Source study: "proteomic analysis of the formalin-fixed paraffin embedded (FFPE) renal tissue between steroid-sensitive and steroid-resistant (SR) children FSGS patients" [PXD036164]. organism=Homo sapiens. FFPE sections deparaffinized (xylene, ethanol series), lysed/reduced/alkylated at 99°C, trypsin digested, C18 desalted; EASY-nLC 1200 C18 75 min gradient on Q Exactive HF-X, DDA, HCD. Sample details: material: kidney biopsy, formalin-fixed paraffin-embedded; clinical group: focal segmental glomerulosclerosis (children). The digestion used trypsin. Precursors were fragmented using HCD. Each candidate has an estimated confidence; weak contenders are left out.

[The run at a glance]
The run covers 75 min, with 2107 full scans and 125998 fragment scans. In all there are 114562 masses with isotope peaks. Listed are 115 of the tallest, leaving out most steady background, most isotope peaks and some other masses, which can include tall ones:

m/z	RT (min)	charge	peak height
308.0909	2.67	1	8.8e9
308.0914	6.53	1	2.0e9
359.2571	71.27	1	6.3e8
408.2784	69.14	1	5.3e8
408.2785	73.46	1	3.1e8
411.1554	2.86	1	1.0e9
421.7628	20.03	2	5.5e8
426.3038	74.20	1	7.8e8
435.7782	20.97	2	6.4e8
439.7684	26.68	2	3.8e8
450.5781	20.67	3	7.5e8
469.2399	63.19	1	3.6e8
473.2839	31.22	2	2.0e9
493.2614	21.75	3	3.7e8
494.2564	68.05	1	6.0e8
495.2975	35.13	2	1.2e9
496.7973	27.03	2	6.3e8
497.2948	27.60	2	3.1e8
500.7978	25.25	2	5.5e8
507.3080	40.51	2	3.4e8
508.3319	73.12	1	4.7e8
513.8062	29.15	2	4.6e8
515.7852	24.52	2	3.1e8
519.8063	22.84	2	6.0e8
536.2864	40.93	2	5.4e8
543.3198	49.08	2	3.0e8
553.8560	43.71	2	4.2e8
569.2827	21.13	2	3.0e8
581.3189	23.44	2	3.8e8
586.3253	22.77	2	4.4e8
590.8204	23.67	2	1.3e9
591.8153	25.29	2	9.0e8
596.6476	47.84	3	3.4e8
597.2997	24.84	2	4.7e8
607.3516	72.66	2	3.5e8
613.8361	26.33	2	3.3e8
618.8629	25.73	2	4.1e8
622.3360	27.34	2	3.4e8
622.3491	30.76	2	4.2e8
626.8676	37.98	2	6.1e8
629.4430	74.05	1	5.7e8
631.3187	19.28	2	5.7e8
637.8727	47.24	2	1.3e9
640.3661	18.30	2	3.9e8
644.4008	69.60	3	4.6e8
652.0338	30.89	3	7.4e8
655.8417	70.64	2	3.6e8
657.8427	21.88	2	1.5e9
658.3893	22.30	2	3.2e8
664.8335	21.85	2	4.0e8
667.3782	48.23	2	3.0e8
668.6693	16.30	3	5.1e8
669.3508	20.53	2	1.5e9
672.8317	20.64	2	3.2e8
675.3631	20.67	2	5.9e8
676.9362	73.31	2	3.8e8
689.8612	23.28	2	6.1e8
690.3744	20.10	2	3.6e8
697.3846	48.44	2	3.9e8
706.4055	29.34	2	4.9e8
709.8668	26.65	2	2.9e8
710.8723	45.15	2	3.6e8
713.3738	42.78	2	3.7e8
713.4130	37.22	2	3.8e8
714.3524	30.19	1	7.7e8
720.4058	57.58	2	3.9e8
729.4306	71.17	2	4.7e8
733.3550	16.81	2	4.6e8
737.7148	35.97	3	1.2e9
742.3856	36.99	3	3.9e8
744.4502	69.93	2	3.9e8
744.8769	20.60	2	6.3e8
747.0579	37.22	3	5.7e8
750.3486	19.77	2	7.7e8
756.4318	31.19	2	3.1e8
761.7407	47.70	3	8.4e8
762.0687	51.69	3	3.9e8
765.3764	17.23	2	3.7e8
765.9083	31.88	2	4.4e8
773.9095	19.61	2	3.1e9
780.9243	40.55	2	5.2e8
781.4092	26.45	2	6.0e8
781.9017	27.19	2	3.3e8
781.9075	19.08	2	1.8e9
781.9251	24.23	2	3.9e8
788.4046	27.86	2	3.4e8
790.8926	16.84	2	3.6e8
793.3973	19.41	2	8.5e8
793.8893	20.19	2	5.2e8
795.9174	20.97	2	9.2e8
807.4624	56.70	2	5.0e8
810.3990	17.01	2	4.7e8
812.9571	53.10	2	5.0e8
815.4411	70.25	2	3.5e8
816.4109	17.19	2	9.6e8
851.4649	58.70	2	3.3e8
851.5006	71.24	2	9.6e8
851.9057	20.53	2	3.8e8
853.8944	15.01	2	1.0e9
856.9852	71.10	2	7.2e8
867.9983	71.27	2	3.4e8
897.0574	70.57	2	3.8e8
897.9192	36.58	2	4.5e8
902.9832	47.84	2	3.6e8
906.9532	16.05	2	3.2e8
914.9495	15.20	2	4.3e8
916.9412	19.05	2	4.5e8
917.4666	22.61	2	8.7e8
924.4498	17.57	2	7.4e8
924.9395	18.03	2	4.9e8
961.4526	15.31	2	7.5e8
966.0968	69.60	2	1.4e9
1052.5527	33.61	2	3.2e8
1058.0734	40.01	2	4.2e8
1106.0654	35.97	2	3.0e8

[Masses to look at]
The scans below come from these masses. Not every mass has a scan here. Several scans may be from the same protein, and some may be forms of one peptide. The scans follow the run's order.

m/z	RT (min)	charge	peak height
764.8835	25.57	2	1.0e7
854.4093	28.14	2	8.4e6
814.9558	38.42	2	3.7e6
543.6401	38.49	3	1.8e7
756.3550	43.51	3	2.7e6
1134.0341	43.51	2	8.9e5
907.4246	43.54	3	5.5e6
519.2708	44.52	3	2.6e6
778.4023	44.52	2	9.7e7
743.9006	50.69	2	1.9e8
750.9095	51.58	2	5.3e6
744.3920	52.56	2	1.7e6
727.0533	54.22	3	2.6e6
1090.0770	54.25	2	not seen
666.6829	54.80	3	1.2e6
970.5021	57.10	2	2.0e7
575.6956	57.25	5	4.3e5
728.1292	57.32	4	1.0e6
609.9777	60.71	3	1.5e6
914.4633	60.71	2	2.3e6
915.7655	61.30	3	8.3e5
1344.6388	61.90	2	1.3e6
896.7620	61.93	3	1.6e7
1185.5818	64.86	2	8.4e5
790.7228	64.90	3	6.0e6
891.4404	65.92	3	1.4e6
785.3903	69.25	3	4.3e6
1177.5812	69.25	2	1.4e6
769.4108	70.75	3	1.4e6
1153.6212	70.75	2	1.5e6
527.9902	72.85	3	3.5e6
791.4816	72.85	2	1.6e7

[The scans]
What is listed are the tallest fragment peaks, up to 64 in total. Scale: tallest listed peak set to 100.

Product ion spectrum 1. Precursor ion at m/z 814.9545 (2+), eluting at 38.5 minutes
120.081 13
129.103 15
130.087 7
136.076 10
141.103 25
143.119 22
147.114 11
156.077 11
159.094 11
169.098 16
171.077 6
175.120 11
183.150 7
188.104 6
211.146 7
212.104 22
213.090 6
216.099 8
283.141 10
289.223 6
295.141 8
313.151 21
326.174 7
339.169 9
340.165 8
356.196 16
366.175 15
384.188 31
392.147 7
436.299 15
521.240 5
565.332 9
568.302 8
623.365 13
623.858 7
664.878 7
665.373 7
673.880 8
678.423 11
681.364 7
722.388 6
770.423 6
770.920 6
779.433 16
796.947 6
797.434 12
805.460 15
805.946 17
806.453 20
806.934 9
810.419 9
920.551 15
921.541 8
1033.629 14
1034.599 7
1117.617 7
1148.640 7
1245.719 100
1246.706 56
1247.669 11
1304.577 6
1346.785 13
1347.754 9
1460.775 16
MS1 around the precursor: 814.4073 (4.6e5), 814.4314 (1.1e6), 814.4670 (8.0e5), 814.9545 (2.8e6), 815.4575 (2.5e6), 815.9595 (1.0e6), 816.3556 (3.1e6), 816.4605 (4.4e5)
Fragment matches: 120.08 is F immonium | 129.10 is y(1)-H2O | 130.09 is y(1)-NH3 | 141.10 is a(2) | 147.11 is y(1) | 169.10 is b(2) | 188.10 is int(NT-CO) | 212.10 is int(PN) | 216.10 is int(NT) | 283.14 is b(3) | 289.22 is y(2) | 295.14 is int(PNT-H2O) | 313.15 is int(PNT) | 326.17 is int(PDI) | 356.20 is a(4) | 366.18 is b(4)-H2O | 384.19 is b(4) | 436.30 is y(3) | 565.33 is y(4) | 568.30 is int(PDILE) | 623.37 is y(10)++ | 664.88 is y(11)-H2O++ | 665.37 is y(11)-NH3++ | 673.88 is y(11)++ | 678.42 is y(5) | 722.39 is y(12)-NH3++ | 770.42 is y(13)-H2O++ | 770.92 is y(13)-NH3++ | 779.43 is y(13)++ | 805.95 is parent-H2O++ | 806.45 is parent-H2O++ isotope | 920.55 is y(7) | 1033.63 is y(8) | 1148.64 is y(9) | 1245.72 is y(10) | 1460.78 is y(12)
Possible sequences:
  APNTPDILEIEFK[+14.0157]K 0.90

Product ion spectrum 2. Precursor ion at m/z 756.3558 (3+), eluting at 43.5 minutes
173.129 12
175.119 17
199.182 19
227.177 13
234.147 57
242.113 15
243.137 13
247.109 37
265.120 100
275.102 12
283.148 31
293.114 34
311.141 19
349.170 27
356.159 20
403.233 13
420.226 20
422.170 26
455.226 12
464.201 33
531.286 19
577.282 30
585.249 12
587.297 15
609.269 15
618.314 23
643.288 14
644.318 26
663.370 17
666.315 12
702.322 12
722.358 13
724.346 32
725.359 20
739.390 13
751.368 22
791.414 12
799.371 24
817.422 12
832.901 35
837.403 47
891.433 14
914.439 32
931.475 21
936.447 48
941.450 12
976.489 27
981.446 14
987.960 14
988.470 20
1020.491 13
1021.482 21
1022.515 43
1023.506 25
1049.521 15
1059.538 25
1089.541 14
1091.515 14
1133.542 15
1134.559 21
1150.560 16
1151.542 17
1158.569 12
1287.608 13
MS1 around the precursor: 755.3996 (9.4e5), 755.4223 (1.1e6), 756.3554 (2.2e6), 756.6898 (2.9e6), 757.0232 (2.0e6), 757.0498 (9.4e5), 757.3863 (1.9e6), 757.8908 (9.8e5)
Fragment matches: 234.15 is y(2) | 265.12 is a(2) | 275.10 is b(2)-H2O | 293.11 is b(2) | 349.17 is y(3) | 422.17 is b(3)-H2O | 464.20 is y(4) | 577.28 is y(5) | 644.32 is y(11)++ | 724.35 is y(6) | 751.37 is y(13)++ | 832.90 is y(14)++ | 914.44 is y(15)++ | 987.96 is y(16)++ | 988.47 is y(16)++ isotope | 1022.52 is y(9) | 1133.54 is y(10)-NH3 | 1150.56 is y(10) | 1287.61 is y(11)
Possible sequences:
  EYFYYVDHQGQLFLDDSK 0.99

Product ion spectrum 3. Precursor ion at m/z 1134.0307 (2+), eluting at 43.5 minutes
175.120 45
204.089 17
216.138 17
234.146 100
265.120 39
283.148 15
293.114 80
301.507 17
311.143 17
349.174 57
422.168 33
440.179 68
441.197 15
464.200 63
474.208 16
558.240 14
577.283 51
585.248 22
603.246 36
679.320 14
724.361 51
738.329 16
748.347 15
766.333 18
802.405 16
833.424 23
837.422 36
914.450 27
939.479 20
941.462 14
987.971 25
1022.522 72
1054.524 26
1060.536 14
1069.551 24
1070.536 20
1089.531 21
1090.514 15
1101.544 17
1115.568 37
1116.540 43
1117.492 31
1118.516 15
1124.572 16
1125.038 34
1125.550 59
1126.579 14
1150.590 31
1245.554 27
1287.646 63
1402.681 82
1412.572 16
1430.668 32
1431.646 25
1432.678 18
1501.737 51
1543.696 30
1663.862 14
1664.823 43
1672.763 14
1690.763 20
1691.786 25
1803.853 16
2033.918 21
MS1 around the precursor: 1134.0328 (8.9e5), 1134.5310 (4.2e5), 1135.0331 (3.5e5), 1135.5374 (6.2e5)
The same neutral mass as scan 2, in a different charge state and at about the same time. The peaks in common include that scan's y(2), y(3), y(4), y(5), y(6), y(9), y(15)++ and y(16)++.
Fragment matches: 216.14 is y(2)-H2O | 234.15 is y(2) | 265.12 is a(2) | 283.15 is int(YF-CO) | 293.11 is b(2) | 311.14 is int(YF) | 349.17 is y(3) | 422.17 is b(3)-H2O | 440.18 is b(3) | 464.20 is y(4) | 474.21 is int(YFY) | 577.28 is y(5) | 585.25 is b(4)-H2O | 603.25 is b(4) | 724.36 is y(6) | 837.42 is y(7) | 914.45 is y(15)++ | 987.97 is y(16)++ | 1022.52 is y(9) | 1117.49 is b(8) | 1125.04 is parent-H2O++ | 1150.59 is y(10) | 1287.65 is y(11) | 1402.68 is y(12) | 1412.57 is b(11)-H2O | 1501.74 is y(13) | 1543.70 is b(12) | 1664.82 is y(14) | 1672.76 is b(13)-H2O | 1690.76 is b(13) | 1803.85 is b(14) | 2033.92 is b(16)
Possible sequences:
  EYFYYVDHQGQLFLDDSK 0.99

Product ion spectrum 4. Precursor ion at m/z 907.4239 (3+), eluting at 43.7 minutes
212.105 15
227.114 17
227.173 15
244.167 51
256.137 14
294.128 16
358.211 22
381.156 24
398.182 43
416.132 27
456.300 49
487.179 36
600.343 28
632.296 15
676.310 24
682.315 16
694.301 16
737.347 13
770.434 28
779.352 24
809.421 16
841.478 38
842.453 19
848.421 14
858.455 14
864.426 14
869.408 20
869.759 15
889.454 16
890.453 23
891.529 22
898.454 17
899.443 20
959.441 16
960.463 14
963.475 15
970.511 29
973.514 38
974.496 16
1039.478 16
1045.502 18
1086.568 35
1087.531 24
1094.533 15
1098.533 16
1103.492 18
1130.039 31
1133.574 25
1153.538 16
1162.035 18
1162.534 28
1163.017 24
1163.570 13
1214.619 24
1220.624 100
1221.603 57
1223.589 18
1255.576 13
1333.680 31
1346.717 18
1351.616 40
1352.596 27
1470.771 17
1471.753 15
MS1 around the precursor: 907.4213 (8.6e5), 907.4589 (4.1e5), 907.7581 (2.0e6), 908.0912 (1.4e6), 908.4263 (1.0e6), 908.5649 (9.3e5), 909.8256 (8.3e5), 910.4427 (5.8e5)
Fragment matches: 212.11 is b(2) | 244.17 is y(2) | 358.21 is y(3) | 381.16 is b(3)-NH3 | 398.18 is b(3) | 600.34 is y(5) | 770.43 is y(7) | 841.48 is y(8) | 869.41 is y(22)+++ | 970.51 is y(9) | 1130.04 is y(20)-CH4SO++ | 1133.57 is y(10) | 1153.54 is y(20)-NH3++ | 1162.04 is y(20)++ | 1162.53 is y(20)++ isotope | 1220.62 is y(11) | 1333.68 is y(12) | 1470.77 is y(13)
Possible sequences:
  NPWSM[+15.9949]DENLM[+15.9949]HISYEAGILENPK 0.99

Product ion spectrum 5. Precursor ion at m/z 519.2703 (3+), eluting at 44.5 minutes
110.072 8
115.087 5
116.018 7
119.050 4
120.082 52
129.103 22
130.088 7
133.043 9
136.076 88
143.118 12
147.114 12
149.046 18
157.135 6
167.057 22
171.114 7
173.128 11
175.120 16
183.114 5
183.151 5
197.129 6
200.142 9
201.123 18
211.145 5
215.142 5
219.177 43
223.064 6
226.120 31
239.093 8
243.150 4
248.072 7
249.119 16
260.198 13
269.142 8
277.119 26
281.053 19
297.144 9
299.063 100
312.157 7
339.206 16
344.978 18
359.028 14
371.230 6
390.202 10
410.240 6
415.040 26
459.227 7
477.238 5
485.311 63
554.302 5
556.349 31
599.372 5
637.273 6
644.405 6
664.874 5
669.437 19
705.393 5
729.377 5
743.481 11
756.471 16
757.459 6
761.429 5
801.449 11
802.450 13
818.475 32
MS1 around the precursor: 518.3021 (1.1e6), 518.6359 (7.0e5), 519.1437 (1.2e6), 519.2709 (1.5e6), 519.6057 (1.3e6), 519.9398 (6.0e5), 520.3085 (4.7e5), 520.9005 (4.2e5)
Fragment matches: 120.08 is F immonium | 129.10 is y(1)-H2O | 130.09 is y(1)-NH3 | 133.04 is C(cam) immonium | 136.08 is Y immonium | 147.11 is y(1) | 249.12 is a(2) | 260.20 is y(2) | 277.12 is b(2) | 339.21 is int(PQI) | 371.23 is y(3)-NH3 | 390.20 is b(3) | 410.24 is int(LAPQ) | 459.23 is b(4)-H2O | 477.24 is b(4) | 485.31 is y(4) | 556.35 is y(5) | 637.27 is b(5) | 669.44 is y(6) | 756.47 is y(7)
Possible sequences:
  FELSC[+57.0215]YSLAPQIK 0.99

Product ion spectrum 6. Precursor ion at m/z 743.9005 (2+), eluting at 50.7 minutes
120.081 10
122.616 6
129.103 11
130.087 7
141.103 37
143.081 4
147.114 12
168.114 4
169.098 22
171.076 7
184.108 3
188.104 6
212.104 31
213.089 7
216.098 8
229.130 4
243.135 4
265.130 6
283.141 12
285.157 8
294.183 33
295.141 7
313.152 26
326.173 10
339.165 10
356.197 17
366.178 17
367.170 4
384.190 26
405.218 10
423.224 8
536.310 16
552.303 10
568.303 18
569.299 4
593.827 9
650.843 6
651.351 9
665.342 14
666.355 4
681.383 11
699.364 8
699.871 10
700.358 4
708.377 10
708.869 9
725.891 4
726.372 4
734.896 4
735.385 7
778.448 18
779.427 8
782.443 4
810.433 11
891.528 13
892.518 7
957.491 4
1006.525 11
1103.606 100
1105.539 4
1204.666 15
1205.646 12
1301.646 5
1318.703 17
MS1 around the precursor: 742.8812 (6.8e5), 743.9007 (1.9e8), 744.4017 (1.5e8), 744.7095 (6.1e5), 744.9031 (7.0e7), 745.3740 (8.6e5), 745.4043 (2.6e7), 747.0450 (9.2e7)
Against scan 1, this peptide measures about 142.11 Da lighter. Recurring here: scan 1's b(2), b(3), b(4) and y(1). Moved by the same mass: scan 1's y(3) to 294.18 (y(2) here), y(4) to 423.22 (y(3) here), y(5) to 536.31 (y(4) here), y(7) to 778.45 (y(6) here), y(8) to 891.53 (y(7) here).
Fragment matches: 120.08 is F immonium | 129.10 is y(1)-H2O | 130.09 is y(1)-NH3 | 141.10 is a(2) | 147.11 is y(1) | 169.10 is b(2) | 184.11 is int(PN-CO) | 188.10 is int(NT-CO) | 212.10 is int(PN) | 213.09 is int(PD) | 216.10 is int(NT) | 243.14 is int(LE) | 265.13 is b(3)-H2O | 283.14 is b(3) | 294.18 is y(2) | 295.14 is int(PNT-H2O) | 313.15 is int(PNT) | 326.17 is int(PDI) | 356.20 is a(4) | 366.18 is b(4)-H2O | 367.17 is b(4)-NH3 | 384.19 is b(4) | 405.22 is y(3)-H2O | 423.22 is y(3) | 536.31 is y(4) | 552.30 is y(9)++ | 568.30 is int(PDILE) | 593.83 is y(10)-H2O++ | 650.84 is y(11)-H2O++ | 665.34 is y(5) | 681.38 is int(PDILEI) | 699.36 is y(12)-H2O++ | 699.87 is y(12)-NH3++ | 708.38 is y(12)++ | 734.90 is parent-H2O++ | 735.39 is parent-NH3++ | 778.45 is y(6) | 891.53 is y(7) | 1103.61 is y(9) | 1204.67 is y(10) | 1318.70 is y(11)
Possible sequences:
  APNTPDILEIEFK 0.99

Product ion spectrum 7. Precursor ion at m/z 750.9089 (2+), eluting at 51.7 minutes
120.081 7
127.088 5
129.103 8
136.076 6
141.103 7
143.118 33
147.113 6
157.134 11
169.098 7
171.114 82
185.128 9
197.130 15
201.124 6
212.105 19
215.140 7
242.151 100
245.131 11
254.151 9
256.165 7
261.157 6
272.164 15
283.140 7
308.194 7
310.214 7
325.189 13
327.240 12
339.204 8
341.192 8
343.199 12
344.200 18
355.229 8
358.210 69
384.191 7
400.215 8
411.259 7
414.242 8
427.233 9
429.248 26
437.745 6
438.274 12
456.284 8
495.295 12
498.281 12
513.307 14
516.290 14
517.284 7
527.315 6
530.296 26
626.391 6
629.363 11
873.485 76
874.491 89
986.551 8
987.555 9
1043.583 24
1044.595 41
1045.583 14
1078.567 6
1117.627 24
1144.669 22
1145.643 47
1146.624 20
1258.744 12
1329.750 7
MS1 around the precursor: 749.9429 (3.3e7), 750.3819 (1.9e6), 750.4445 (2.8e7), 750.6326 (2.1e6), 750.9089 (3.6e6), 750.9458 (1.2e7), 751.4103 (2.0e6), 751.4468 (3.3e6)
Fragment matches: nothing assigned
Possible sequences: unidentified

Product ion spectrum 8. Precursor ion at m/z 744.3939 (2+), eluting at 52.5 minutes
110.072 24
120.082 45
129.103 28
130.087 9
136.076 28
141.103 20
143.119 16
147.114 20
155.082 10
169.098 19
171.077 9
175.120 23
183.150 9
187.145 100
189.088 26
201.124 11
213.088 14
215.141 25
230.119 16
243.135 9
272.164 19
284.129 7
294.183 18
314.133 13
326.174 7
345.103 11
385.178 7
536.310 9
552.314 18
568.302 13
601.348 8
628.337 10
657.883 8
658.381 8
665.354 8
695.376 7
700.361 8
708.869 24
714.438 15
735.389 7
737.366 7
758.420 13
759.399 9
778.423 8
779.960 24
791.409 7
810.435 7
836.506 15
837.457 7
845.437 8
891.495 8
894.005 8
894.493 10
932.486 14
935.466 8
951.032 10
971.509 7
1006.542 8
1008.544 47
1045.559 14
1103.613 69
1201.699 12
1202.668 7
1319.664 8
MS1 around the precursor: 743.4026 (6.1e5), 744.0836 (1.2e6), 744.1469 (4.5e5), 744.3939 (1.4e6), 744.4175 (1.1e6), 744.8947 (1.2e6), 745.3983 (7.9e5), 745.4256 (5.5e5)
Compared with scan 6, this peptide measures about 0.99 Da heavier. Recurring here: that scan's b(2), y(1), y(2), y(4), y(5) and y(9). Shifted by that mass, divided by the ion's charge: that scan's b(3) to 284.13, b(4) to 385.18, y(11) to 1319.66, y(12)++ to 708.87.
Fragment matches: 120.08 is F immonium | 129.10 is y(1)-H2O | 130.09 is y(1)-NH3 | 141.10 is a(2) | 147.11 is y(1) | 169.10 is b(2) | 284.13 is b(3) | 294.18 is y(2) | 314.13 is int(PN[+0.9840]T) | 326.17 is int(PDI) | 385.18 is b(4) | 536.31 is y(4) | 568.30 is int(PDILE) | 665.35 is y(5) | 700.36 is y(12)-NH3++ | 708.87 is y(12)++ | 735.39 is parent-H2O++ | 778.42 is y(6) | 1006.54 is y(8) | 1103.61 is y(9) | 1319.66 is y(11)
Possible sequences:
  APN[+0.9840]TPDILEIEFK 0.99

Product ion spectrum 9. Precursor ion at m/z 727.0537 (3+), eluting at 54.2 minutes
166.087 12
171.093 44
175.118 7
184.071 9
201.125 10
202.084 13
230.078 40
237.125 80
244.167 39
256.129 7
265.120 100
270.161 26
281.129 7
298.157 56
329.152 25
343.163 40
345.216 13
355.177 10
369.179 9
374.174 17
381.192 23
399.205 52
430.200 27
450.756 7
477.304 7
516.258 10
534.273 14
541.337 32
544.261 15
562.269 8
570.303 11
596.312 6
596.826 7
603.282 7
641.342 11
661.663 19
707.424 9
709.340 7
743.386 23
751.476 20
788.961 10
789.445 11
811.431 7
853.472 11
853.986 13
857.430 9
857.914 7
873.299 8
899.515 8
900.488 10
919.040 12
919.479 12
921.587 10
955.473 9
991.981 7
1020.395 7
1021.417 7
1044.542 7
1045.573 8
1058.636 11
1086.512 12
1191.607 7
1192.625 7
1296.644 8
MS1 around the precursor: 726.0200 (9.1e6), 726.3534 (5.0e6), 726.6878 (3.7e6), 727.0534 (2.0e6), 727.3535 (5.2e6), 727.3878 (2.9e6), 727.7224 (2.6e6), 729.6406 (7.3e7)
Fragment matches: 202.08 is a(2) | 230.08 is b(2) | 244.17 is y(2) | 343.16 is b(3) | 345.22 is y(3) | 541.34 is y(5) | 707.42 is y(13)++ | 751.48 is y(7) | 788.96 is y(14)++ | 853.47 is y(15)++ | 921.59 is y(9) | 1058.64 is y(10)
Possible sequences:
  NDLMEYAK[+27.9949]QHGIPIPVTPK 0.90

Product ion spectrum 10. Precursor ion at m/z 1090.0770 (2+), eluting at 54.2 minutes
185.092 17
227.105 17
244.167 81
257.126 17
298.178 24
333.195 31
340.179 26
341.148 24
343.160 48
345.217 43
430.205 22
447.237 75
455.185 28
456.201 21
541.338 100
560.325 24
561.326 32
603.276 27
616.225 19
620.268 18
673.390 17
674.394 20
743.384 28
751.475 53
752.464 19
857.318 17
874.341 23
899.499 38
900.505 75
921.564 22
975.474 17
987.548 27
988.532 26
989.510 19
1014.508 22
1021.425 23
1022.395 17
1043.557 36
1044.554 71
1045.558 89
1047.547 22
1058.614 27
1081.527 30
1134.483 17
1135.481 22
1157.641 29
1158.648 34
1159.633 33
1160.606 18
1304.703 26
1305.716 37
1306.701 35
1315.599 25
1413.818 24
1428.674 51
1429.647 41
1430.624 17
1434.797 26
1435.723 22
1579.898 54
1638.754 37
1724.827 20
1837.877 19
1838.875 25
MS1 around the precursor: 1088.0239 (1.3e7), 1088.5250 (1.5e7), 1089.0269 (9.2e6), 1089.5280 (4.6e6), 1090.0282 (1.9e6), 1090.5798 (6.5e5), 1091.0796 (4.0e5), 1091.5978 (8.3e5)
Fragment matches: 244.17 is y(2) | 298.18 is int(PVT) | 343.16 is b(3) | 345.22 is y(3) | 456.20 is b(4)-H2O | 541.34 is y(5) | 751.48 is y(7) | 921.56 is y(9) | 1315.60 is b(11) | 1413.82 is y(13) | 1428.67 is b(12)
Possible sequences:
  NDLMEYAK[+27.9949]QHGIPIPVTPK 0.40

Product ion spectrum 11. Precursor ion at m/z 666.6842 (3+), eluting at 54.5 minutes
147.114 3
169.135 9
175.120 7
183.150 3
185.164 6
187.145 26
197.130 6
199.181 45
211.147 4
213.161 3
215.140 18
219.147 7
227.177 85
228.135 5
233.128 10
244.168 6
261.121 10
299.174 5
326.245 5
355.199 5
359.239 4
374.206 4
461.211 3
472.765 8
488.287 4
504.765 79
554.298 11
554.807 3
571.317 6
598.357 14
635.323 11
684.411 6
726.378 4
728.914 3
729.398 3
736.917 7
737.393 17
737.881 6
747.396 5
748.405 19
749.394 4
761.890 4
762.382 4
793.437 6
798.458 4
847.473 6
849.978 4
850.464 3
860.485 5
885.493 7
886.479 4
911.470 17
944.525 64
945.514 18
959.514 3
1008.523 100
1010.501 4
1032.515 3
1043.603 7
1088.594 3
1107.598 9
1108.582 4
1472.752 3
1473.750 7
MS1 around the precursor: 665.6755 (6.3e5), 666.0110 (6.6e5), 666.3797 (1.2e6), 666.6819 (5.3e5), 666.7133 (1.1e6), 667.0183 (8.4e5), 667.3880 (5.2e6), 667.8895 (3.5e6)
Fragment matches: 175.12 is y(1) | 374.21 is y(6)++ | 726.38 is y(12)++ | 729.40 is y(6)-H2O | 747.40 is y(6) | 761.89 is y(13)++ | 860.49 is y(7) | 1088.59 is y(9)
Possible sequences:
  FSQLAEAYEVLSDEVK[+14.0157]R 0.25
  FSQLAEAYEVLSDE[+14.0157]VKR 0.10
  FSQLAEAYEVLSD[+14.0157]EVKR 0.05
Same sequence; the site is what is uncertain.

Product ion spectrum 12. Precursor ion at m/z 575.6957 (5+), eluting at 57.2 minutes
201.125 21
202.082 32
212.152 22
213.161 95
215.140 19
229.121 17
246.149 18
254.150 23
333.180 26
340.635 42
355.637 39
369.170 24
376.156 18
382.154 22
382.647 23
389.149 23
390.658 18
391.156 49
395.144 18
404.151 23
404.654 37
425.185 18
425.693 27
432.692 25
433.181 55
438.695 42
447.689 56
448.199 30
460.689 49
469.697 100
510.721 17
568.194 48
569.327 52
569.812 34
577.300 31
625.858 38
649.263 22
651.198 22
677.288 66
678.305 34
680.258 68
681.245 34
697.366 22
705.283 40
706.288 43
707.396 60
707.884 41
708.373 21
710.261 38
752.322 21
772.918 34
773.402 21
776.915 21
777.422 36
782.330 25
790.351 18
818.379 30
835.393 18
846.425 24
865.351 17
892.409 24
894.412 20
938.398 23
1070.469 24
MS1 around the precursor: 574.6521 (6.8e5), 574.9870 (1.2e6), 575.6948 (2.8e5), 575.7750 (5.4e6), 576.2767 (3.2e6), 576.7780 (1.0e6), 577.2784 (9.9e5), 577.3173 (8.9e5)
Fragment matches: 625.86 is y(12)++ | 707.40 is y(13)++ | 772.92 is y(14)++ | 846.43 is y(15)++ | 1070.47 is b(10)
Possible sequences:
  DGTTHQTSLELFMYLNEVAGK[+14.0157]HGVGR 0.25
  DGTTHQTSLELFMYLNE[+14.0157]VAGKHGVGR 0.10
Same sequence; the site is what is uncertain.

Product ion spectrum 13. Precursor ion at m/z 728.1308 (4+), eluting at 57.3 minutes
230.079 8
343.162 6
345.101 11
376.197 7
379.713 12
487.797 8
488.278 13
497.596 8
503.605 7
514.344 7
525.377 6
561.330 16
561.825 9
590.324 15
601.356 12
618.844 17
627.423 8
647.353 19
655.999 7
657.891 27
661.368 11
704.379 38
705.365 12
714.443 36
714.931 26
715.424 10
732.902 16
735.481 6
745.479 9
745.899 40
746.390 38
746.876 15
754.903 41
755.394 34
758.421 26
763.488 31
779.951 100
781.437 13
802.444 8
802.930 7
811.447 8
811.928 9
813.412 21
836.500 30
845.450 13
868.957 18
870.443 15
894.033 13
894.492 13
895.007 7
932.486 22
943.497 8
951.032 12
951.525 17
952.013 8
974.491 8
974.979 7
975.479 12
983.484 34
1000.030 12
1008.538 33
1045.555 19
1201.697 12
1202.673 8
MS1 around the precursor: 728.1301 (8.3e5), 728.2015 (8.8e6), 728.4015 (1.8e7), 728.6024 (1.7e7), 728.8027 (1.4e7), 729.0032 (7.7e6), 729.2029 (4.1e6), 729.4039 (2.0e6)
Fragment matches: nothing assigned
Possible sequences: no reliable match

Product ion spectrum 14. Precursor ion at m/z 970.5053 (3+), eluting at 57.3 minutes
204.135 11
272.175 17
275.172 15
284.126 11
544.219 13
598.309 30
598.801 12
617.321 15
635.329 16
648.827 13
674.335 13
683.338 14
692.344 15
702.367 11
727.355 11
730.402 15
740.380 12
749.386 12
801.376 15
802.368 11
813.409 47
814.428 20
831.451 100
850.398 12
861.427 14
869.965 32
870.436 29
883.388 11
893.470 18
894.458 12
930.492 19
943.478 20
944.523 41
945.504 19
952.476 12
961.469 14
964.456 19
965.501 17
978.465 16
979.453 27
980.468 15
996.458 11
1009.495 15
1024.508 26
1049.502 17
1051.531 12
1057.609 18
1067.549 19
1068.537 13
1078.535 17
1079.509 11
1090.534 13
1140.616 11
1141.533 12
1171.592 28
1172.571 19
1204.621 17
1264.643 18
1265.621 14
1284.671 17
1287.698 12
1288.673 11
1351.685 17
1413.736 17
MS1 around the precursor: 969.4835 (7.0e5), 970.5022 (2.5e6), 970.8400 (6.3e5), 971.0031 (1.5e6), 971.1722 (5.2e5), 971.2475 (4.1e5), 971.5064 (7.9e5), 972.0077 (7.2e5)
Fragment matches: 204.14 is y(2) | 275.17 is y(3) | 598.31 is b(11)++ | 617.32 is y(6) | 648.83 is b(12)++ | 683.34 is b(13)-H2O++ | 692.34 is b(13)++ | 730.40 is y(7) | 740.38 is b(14)-NH3++ | 813.41 is b(15)++ | 861.43 is b(16)-NH3++ | 869.97 is b(16)++ | 893.47 is y(8) | 930.49 is b(9) | 943.48 is b(17)++ | 1024.51 is y(9) | 1067.55 is b(10) | 1090.53 is b(19)++ | 1171.59 is y(10) | 1284.67 is y(11) | 1413.74 is y(12)
Possible sequences:
  VTNVK[+14.0157]DGTTHQTSLELFMYLNEVAGK 0.65
  VTNVKD[+14.0157]GTTHQTSLELFMYLNEVAGK 0.15
Same sequence; the site is what is uncertain.

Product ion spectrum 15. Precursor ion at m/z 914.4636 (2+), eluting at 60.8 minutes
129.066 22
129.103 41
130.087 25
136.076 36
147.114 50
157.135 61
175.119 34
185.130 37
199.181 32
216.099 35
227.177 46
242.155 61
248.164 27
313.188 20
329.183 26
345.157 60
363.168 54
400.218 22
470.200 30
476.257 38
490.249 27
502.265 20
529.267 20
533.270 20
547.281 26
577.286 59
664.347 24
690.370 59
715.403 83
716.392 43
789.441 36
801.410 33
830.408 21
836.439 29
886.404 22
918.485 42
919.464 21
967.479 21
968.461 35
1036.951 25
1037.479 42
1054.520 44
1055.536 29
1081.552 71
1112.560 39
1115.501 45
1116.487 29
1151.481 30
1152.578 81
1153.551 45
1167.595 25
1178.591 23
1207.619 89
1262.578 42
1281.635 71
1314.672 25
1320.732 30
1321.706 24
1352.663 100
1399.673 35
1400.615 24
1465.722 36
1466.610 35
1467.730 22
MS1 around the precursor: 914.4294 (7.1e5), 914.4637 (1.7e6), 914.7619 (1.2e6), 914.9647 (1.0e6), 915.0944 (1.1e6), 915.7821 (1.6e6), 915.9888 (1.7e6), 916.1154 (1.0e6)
Fragment matches: 129.10 is y(1)-H2O | 130.09 is y(1)-NH3 | 136.08 is Y immonium | 147.11 is y(1) | 313.19 is int(QLA) | 329.18 is int(SQL) | 345.16 is b(3)-H2O | 363.17 is b(3) | 476.26 is b(4) | 490.25 is y(4) | 547.28 is b(5) | 577.29 is y(5) | 690.37 is y(6) | 789.44 is y(7) | 918.49 is y(8) | 1081.55 is y(9) | 1152.58 is y(10) | 1281.64 is y(11) | 1352.66 is y(12) | 1465.72 is y(13)
Possible sequences:
  FSQLAEAYEVLSDEVK 0.99

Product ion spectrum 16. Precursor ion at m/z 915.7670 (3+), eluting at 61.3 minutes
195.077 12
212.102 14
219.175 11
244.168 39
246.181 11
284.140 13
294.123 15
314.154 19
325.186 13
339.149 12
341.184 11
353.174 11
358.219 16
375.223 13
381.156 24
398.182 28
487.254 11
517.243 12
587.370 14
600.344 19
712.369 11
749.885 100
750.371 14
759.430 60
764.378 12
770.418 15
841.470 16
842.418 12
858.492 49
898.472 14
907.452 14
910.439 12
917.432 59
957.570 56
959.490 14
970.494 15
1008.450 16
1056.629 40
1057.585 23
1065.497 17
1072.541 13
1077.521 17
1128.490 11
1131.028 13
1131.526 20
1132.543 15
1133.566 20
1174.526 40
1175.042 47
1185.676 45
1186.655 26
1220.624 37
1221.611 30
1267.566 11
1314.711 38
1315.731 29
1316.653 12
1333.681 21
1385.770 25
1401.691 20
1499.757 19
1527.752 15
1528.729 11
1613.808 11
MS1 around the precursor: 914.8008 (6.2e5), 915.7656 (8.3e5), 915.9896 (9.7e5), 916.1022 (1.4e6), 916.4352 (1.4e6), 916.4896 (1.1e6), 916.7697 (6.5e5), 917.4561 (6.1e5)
Against scan 4, this peptide measures about 25.03 Da heavier. Recurring here: that scan's b(2), b(3), y(2), y(5), y(8), y(10), y(11) and y(12). Shifted by that mass, divided by the ion's charge: scan 4's y(20)++ to 1174.53.
Fragment matches: 195.08 is b(2)-NH3 | 212.10 is b(2) | 244.17 is y(2) | 341.18 is y(3)-NH3 | 381.16 is b(3)-NH3 | 398.18 is b(3) | 487.25 is y(4) | 600.34 is y(5) | 764.38 is y(13)++ | 841.47 is y(8) | 1065.50 is y(18)++ | 1131.03 is y(19)++ | 1131.53 is y(19)++ isotope | 1133.57 is y(10) | 1174.53 is y(20)++ | 1220.62 is y(11) | 1267.57 is y(21)++ | 1316.65 is y(12)-NH3 | 1333.68 is y(12) | 1527.75 is y(13)
Possible sequences:
  NPWSMDENLMH[+57.0215]ISYEAGILENPK 0.85

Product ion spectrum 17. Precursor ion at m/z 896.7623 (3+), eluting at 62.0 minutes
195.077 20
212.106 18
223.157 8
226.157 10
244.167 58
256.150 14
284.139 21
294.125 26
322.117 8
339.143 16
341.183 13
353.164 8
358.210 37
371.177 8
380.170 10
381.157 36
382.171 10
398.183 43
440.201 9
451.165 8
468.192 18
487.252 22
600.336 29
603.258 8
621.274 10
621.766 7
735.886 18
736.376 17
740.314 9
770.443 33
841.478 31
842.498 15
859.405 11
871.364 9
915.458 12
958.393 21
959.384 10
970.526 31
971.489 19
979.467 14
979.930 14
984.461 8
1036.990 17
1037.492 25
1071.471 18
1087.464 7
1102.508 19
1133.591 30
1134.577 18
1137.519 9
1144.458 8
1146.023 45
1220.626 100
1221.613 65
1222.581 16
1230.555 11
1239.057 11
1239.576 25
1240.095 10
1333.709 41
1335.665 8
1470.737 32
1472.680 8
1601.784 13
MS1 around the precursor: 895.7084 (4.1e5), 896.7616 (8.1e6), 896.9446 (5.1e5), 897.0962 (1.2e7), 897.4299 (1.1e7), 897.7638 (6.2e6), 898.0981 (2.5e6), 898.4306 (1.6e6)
Compared with scan 16, this peptide measures about 57.01 Da lighter. The peaks in common include scan 16's b(3), y(2), y(4), y(5), y(8), y(10), y(11) and y(12). Shifted by that mass, divided by the ion's charge: scan 16's y(13) to 1470.74, y(13)++ to 735.89, y(18)++ to 1036.99, y(19)++ to 1102.51, y(20)++ to 1146.02.
Fragment matches: 195.08 is b(2)-NH3 | 212.11 is b(2) | 226.16 is y(2)-H2O | 244.17 is y(2) | 284.14 is int(PW) | 341.18 is y(3)-NH3 | 358.21 is y(3) | 380.17 is b(3)-H2O | 381.16 is b(3)-NH3 | 398.18 is b(3) | 468.19 is b(4)-NH3 | 487.25 is y(4) | 600.34 is y(5) | 735.89 is y(13)++ | 770.44 is y(7) | 841.48 is y(8) | 970.53 is y(9) | 1036.99 is y(18)++ | 1037.49 is y(18)++ isotope | 1087.46 is b(9) | 1102.51 is y(19)++ | 1133.59 is y(10) | 1137.52 is y(20)-NH3++ | 1146.02 is y(20)++ | 1220.63 is y(11) | 1230.56 is y(21)-NH3++ | 1239.06 is y(21)++ | 1333.71 is y(12) | 1470.74 is y(13) | 1601.78 is y(14)
Possible sequences:
  NPWSMDENLMHISYEAGILENPK 0.99

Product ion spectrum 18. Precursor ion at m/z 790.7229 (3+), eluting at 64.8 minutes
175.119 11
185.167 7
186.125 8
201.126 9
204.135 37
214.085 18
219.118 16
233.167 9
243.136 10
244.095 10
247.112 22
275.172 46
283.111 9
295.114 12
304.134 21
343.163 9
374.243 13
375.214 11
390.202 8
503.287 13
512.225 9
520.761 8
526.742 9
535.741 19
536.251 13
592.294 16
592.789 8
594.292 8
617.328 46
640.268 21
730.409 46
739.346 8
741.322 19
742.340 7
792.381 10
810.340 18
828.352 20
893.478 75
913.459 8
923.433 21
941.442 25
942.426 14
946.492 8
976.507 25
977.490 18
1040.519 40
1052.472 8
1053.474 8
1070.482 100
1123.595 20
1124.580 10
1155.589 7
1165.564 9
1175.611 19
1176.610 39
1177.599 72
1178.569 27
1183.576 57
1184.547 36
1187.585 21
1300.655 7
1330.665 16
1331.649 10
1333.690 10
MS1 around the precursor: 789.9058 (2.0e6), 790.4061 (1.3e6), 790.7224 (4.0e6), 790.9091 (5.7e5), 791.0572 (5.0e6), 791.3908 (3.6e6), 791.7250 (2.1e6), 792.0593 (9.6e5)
Fragment matches: 186.13 is y(2)-H2O | 201.13 is int(SL) | 204.14 is y(2) | 243.14 is y(5)-H2O++ | 244.10 is int(NE) | 275.17 is y(3) | 295.11 is int(FM[+15.9949]) | 343.16 is int(NEV) | 374.24 is y(4) | 390.20 is int(ELF) | 503.29 is y(5) | 520.76 is y(9)++ | 526.74 is b(10)-H2O++ | 535.74 is b(10)++ | 592.29 is b(11)++ | 594.29 is y(10)++ | 617.33 is y(6) | 640.27 is b(6) | 730.41 is y(7) | 739.35 is b(13)++ | 741.32 is b(7) | 810.34 is b(8)-H2O | 828.35 is b(8) | 893.48 is y(8) | 923.43 is b(9)-H2O | 941.44 is b(9) | 1040.52 is y(9) | 1052.47 is b(10)-H2O | 1053.47 is b(10)-NH3 | 1070.48 is b(10) | 1165.56 is b(11)-H2O | 1183.58 is b(11) | 1187.59 is y(10) | 1300.66 is y(11)
Possible sequences:
  DGTTHQTSLELFM[+15.9949]YLNEVAGK 0.99

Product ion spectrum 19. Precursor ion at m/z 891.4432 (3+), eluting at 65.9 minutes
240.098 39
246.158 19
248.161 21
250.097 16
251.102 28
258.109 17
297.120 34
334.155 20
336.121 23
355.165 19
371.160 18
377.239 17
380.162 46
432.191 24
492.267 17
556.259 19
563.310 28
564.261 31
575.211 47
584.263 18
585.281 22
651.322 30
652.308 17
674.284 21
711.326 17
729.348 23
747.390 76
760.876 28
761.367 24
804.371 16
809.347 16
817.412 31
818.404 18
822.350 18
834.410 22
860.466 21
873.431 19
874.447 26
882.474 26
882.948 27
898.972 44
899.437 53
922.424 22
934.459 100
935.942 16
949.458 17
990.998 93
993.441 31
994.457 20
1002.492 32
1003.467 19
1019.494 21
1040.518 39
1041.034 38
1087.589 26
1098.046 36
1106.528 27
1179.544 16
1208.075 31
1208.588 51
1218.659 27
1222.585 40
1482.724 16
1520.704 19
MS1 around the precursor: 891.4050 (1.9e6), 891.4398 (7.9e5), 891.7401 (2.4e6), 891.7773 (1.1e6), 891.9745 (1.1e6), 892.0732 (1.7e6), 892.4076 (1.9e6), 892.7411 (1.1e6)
Fragment matches: 240.10 is b(2)-H2O | 246.16 is y(2) | 258.11 is b(2) | 297.12 is b(3)-H2O | 336.12 is int(GYD) | 575.21 is b(5)-H2O | 651.32 is y(5) | 674.28 is b(6)-H2O | 760.88 is y(13)++ | 817.41 is y(14)++ | 934.46 is y(16)++ | 991.00 is y(17)++ | 1002.49 is b(18)-H2O++ | 1019.49 is y(8)-H2O | 1040.52 is y(18)++ | 1098.05 is y(19)++ | 1208.08 is y(21)++ | 1222.59 is y(10) | 1520.70 is y(13)
Possible sequences:
  EQGYDVIAYLANIGQK[+14.0157]EDFEEAR 0.15
  EQGYDVIAYLANIGQKEDFE[+14.0157]EAR 0.05
  EQGYDVIAYLANIGQKEDFEE[+14.0157]AR 0.05
  EQGYDVIAYLANIGQKE[+14.0157]DFEEAR 0.05
Same sequence; the site is what is uncertain.

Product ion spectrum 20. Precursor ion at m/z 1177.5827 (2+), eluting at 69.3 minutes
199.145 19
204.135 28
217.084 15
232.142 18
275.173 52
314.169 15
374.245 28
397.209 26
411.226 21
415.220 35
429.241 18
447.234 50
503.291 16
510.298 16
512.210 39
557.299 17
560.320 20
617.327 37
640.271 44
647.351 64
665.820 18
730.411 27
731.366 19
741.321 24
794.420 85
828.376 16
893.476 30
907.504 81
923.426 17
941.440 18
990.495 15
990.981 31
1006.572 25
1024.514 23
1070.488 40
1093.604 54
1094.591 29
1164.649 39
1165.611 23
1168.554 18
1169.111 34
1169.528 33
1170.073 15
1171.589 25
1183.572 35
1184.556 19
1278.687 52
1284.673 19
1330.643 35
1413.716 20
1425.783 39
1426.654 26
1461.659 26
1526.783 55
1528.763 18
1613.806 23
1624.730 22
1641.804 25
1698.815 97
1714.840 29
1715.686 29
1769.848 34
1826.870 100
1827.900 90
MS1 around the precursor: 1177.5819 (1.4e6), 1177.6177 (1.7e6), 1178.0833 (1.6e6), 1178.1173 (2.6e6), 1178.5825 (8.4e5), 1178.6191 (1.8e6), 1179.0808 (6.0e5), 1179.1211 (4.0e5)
Relative to scan 18, this peptide measures about 16.00 Da lighter. Recurring here: scan 18's b(11), y(2), y(3), y(4), y(5), y(6), y(7) and y(8). Moved by the same mass: scan 18's y(9) to 1024.51, y(10) to 1171.59, y(11) to 1284.67.
Fragment matches: 204.14 is y(2) | 275.17 is y(3) | 374.25 is y(4) | 503.29 is y(5) | 512.21 is b(5) | 617.33 is y(6) | 640.27 is b(6) | 665.82 is b(12)++ | 730.41 is y(7) | 741.32 is b(7) | 893.48 is y(8) | 923.43 is b(9)-H2O | 941.44 is b(9) | 990.50 is y(17)++ | 1024.51 is y(9) | 1070.49 is b(10) | 1168.55 is parent-H2O++ | 1171.59 is y(10) | 1183.57 is b(11) | 1284.67 is y(11) | 1330.64 is b(12) | 1413.72 is y(12) | 1461.66 is b(13) | 1526.78 is y(13) | 1613.81 is y(14) | 1624.73 is b(14)
Possible sequences:
  DGTTHQTSLELFMYLNEVAGK 0.99
Probably co-isolated: VVDTLGAGDTFNASVIFSLSQGR, 2+, precursor 1177.61. Ions: 199.15 is b(2) | 232.14 is y(2) | 415.22 is b(4) | 447.23 is y(4) | 560.32 is y(5) | 647.35 is y(6) | 794.42 is y(7) | 907.50 is y(8) | 1006.57 is y(9) | 1093.60 is y(10) | 1164.65 is y(11) | 1278.69 is y(12)

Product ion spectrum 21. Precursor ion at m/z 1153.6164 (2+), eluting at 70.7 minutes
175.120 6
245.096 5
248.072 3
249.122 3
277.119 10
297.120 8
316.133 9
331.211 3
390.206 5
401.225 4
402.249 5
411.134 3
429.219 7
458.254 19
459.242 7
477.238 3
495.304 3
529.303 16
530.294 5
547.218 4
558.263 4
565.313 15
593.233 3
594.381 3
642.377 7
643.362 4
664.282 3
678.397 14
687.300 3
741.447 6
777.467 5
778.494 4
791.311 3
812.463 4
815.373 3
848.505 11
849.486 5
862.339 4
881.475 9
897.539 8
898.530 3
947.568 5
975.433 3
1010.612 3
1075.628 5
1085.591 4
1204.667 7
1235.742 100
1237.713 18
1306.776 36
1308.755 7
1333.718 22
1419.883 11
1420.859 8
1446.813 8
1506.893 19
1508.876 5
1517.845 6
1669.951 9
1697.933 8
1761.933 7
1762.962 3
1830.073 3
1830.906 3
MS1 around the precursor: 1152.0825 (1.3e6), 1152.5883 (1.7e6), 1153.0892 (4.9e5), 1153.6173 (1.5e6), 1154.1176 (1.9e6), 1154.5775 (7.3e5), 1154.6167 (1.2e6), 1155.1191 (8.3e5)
Relative to scan 5, the neutral mass is about 750.43 Da heavier. The peaks in common include scan 5's b(2), b(3) and b(4). Shifted by that mass: scan 5's y(1) to 897.54 (y(7) here), y(4) to 1235.74 (y(10) here), y(5) to 1306.78 (y(11) here), y(7) to 1506.89 (y(13) here).
Fragment matches: 175.12 is y(1) | 248.07 is int(SC[+57.0215]) | 249.12 is a(2) | 277.12 is b(2) | 390.21 is b(3) | 411.13 is int(SC[+57.0215]Y) | 458.25 is y(3) | 477.24 is b(4) | 642.38 is y(5) | 741.45 is y(6) | 897.54 is y(7) | 1235.74 is y(10) | 1306.78 is y(11) | 1506.89 is y(13) | 1669.95 is y(14)
Possible sequences:
  FELSC[+57.0215]YSLAPQIK[+27.9949]VIAPWR 0.90

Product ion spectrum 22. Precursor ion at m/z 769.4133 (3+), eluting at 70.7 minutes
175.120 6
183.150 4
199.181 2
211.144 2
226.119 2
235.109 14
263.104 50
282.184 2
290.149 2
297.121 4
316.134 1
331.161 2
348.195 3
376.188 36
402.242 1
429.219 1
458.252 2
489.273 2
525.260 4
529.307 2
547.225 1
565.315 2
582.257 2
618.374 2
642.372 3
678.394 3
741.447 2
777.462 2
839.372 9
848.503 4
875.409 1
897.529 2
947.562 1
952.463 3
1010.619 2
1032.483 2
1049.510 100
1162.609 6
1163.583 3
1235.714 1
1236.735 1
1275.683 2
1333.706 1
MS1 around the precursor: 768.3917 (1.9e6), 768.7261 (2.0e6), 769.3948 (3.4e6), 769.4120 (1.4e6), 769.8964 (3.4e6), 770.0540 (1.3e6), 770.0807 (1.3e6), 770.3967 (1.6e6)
Fragment matches: 175.12 is y(1) | 458.25 is y(3) | 618.37 is y(10)++ | 642.37 is y(5) | 741.45 is y(6) | 897.53 is y(7) | 1010.62 is y(8) | 1235.71 is y(10)
Possible sequences:
  FELSC[+57.0215]YSLAPQIK[+27.9949]VIAPWR 0.35

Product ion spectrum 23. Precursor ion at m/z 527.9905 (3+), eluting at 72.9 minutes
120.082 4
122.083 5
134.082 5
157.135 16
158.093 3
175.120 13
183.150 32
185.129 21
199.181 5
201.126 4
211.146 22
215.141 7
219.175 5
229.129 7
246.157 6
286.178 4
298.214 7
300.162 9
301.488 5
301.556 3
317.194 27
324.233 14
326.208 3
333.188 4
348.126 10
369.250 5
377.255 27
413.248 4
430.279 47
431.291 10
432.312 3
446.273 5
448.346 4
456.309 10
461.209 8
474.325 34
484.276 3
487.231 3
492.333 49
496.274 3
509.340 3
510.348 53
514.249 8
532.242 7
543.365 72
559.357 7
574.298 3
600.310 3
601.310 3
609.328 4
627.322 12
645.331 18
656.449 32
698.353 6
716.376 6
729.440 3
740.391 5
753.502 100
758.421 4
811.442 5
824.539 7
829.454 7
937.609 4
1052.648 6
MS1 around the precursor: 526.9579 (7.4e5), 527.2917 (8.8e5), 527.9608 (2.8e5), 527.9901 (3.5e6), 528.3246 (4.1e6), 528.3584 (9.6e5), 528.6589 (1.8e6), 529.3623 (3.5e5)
Fragment matches: 157.14 is a(2) | 158.09 is y(1)-NH3 | 175.12 is y(1) | 183.15 is int(PL-CO) | 185.13 is b(2) | 211.15 is int(PL) | 215.14 is int(LT) | 229.13 is y(2)-NH3 | 246.16 is y(2) | 286.18 is int(ALT) | 298.21 is b(3) | 317.19 is y(3) | 324.23 is int(PLL) | 348.13 is int(TMD) | 369.25 is int(LLAA) | 377.26 is y(7)++ | 413.25 is y(4)-NH3 | 430.28 is y(4) | 461.21 is int(LTMD) | 543.37 is y(5) | 627.32 is b(6)-H2O | 645.33 is b(6) | 656.45 is y(6) | 753.50 is y(7) | 758.42 is b(7) | 811.44 is b(8)-H2O | 824.54 is y(8) | 829.45 is b(8) | 1052.65 is y(10)
Possible sequences:
  LALTMDLAPLLLAAR 0.99

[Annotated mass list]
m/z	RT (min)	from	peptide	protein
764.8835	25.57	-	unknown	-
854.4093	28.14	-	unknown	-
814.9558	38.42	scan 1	APNTPDILEIEFK[+14.0157]K	ASS1
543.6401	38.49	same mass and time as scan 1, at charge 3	APNTPDILEIEFK[+14.0157]K	ASS1
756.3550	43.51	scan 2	EYFYYVDHQGQLFLDDSK	C8orf82
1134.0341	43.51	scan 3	EYFYYVDHQGQLFLDDSK	C8orf82
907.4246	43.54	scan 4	NPWSM[+15.9949]DENLM[+15.9949]HISYEAGILENPK	ASS1
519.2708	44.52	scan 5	FELSC[+57.0215]YSLAPQIK	ASS1
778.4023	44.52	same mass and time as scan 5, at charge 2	FELSC[+57.0215]YSLAPQIK	ASS1
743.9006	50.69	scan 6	APNTPDILEIEFK	ASS1
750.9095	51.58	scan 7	unknown	-
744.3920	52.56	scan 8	APN[+0.9840]TPDILEIEFK	ASS1
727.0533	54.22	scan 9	NDLMEYAK[+27.9949]QHGIPIPVTPK	ASS1
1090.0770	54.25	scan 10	NDLMEYAK[+27.9949]QHGIPIPVTPK (only a guess)	ASS1, if the peptide is right
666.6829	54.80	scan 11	FSQLAEAYEVLSDEVK[+14.0157]R (only a guess)	DNAJA3, if the peptide is right
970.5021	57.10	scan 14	VTNVK[+14.0157]DGTTHQTSLELFMYLNEVAGK (uncertain)	ASS1, if the peptide is right
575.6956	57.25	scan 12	DGTTHQTSLELFMYLNEVAGK[+14.0157]HGVGR (only a guess)	ASS1, if the peptide is right
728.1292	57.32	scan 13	unknown	-
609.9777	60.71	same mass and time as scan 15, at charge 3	FSQLAEAYEVLSDEVK	DNAJA3
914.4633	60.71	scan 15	FSQLAEAYEVLSDEVK	DNAJA3
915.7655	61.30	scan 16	NPWSMDENLMH[+57.0215]ISYEAGILENPK	ASS1
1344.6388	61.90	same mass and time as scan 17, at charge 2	NPWSMDENLMHISYEAGILENPK	ASS1
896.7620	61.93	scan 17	NPWSMDENLMHISYEAGILENPK	ASS1
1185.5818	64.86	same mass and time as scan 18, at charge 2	DGTTHQTSLELFM[+15.9949]YLNEVAGK	ASS1
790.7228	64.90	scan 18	DGTTHQTSLELFM[+15.9949]YLNEVAGK	ASS1
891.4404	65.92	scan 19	EQGYDVIAYLANIGQK[+14.0157]EDFEEAR (only a guess)	ASS1, if the peptide is right
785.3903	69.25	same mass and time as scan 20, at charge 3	DGTTHQTSLELFMYLNEVAGK	ASS1
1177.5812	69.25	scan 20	DGTTHQTSLELFMYLNEVAGK	ASS1
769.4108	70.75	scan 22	FELSC[+57.0215]YSLAPQIK[+27.9949]VIAPWR (only a guess)	ASS1, if the peptide is right
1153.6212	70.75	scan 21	FELSC[+57.0215]YSLAPQIK[+27.9949]VIAPWR	ASS1
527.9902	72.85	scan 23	LALTMDLAPLLLAAR	C8orf82
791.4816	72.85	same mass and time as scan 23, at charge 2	LALTMDLAPLLLAAR	C8orf82

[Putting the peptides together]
- Scans 1, 4, 5, 6, 8, 9, 16, 17, 18, 20 and 21: 7 peptides of Argininosuccinate synthase (ASS1, P00966). These scans cover residues 128-146, 158-199, 216-229 and 240-260 of its 412 residues. Scans 10, 12, 14, 19 and 22 may belong here too.
- Scans 2, 3 and 23: 2 peptides of UPF0598 protein C8orf82 (C8orf82, Q6P1X6). These scans cover residues 42-59 and 200-214 of its 216 residues.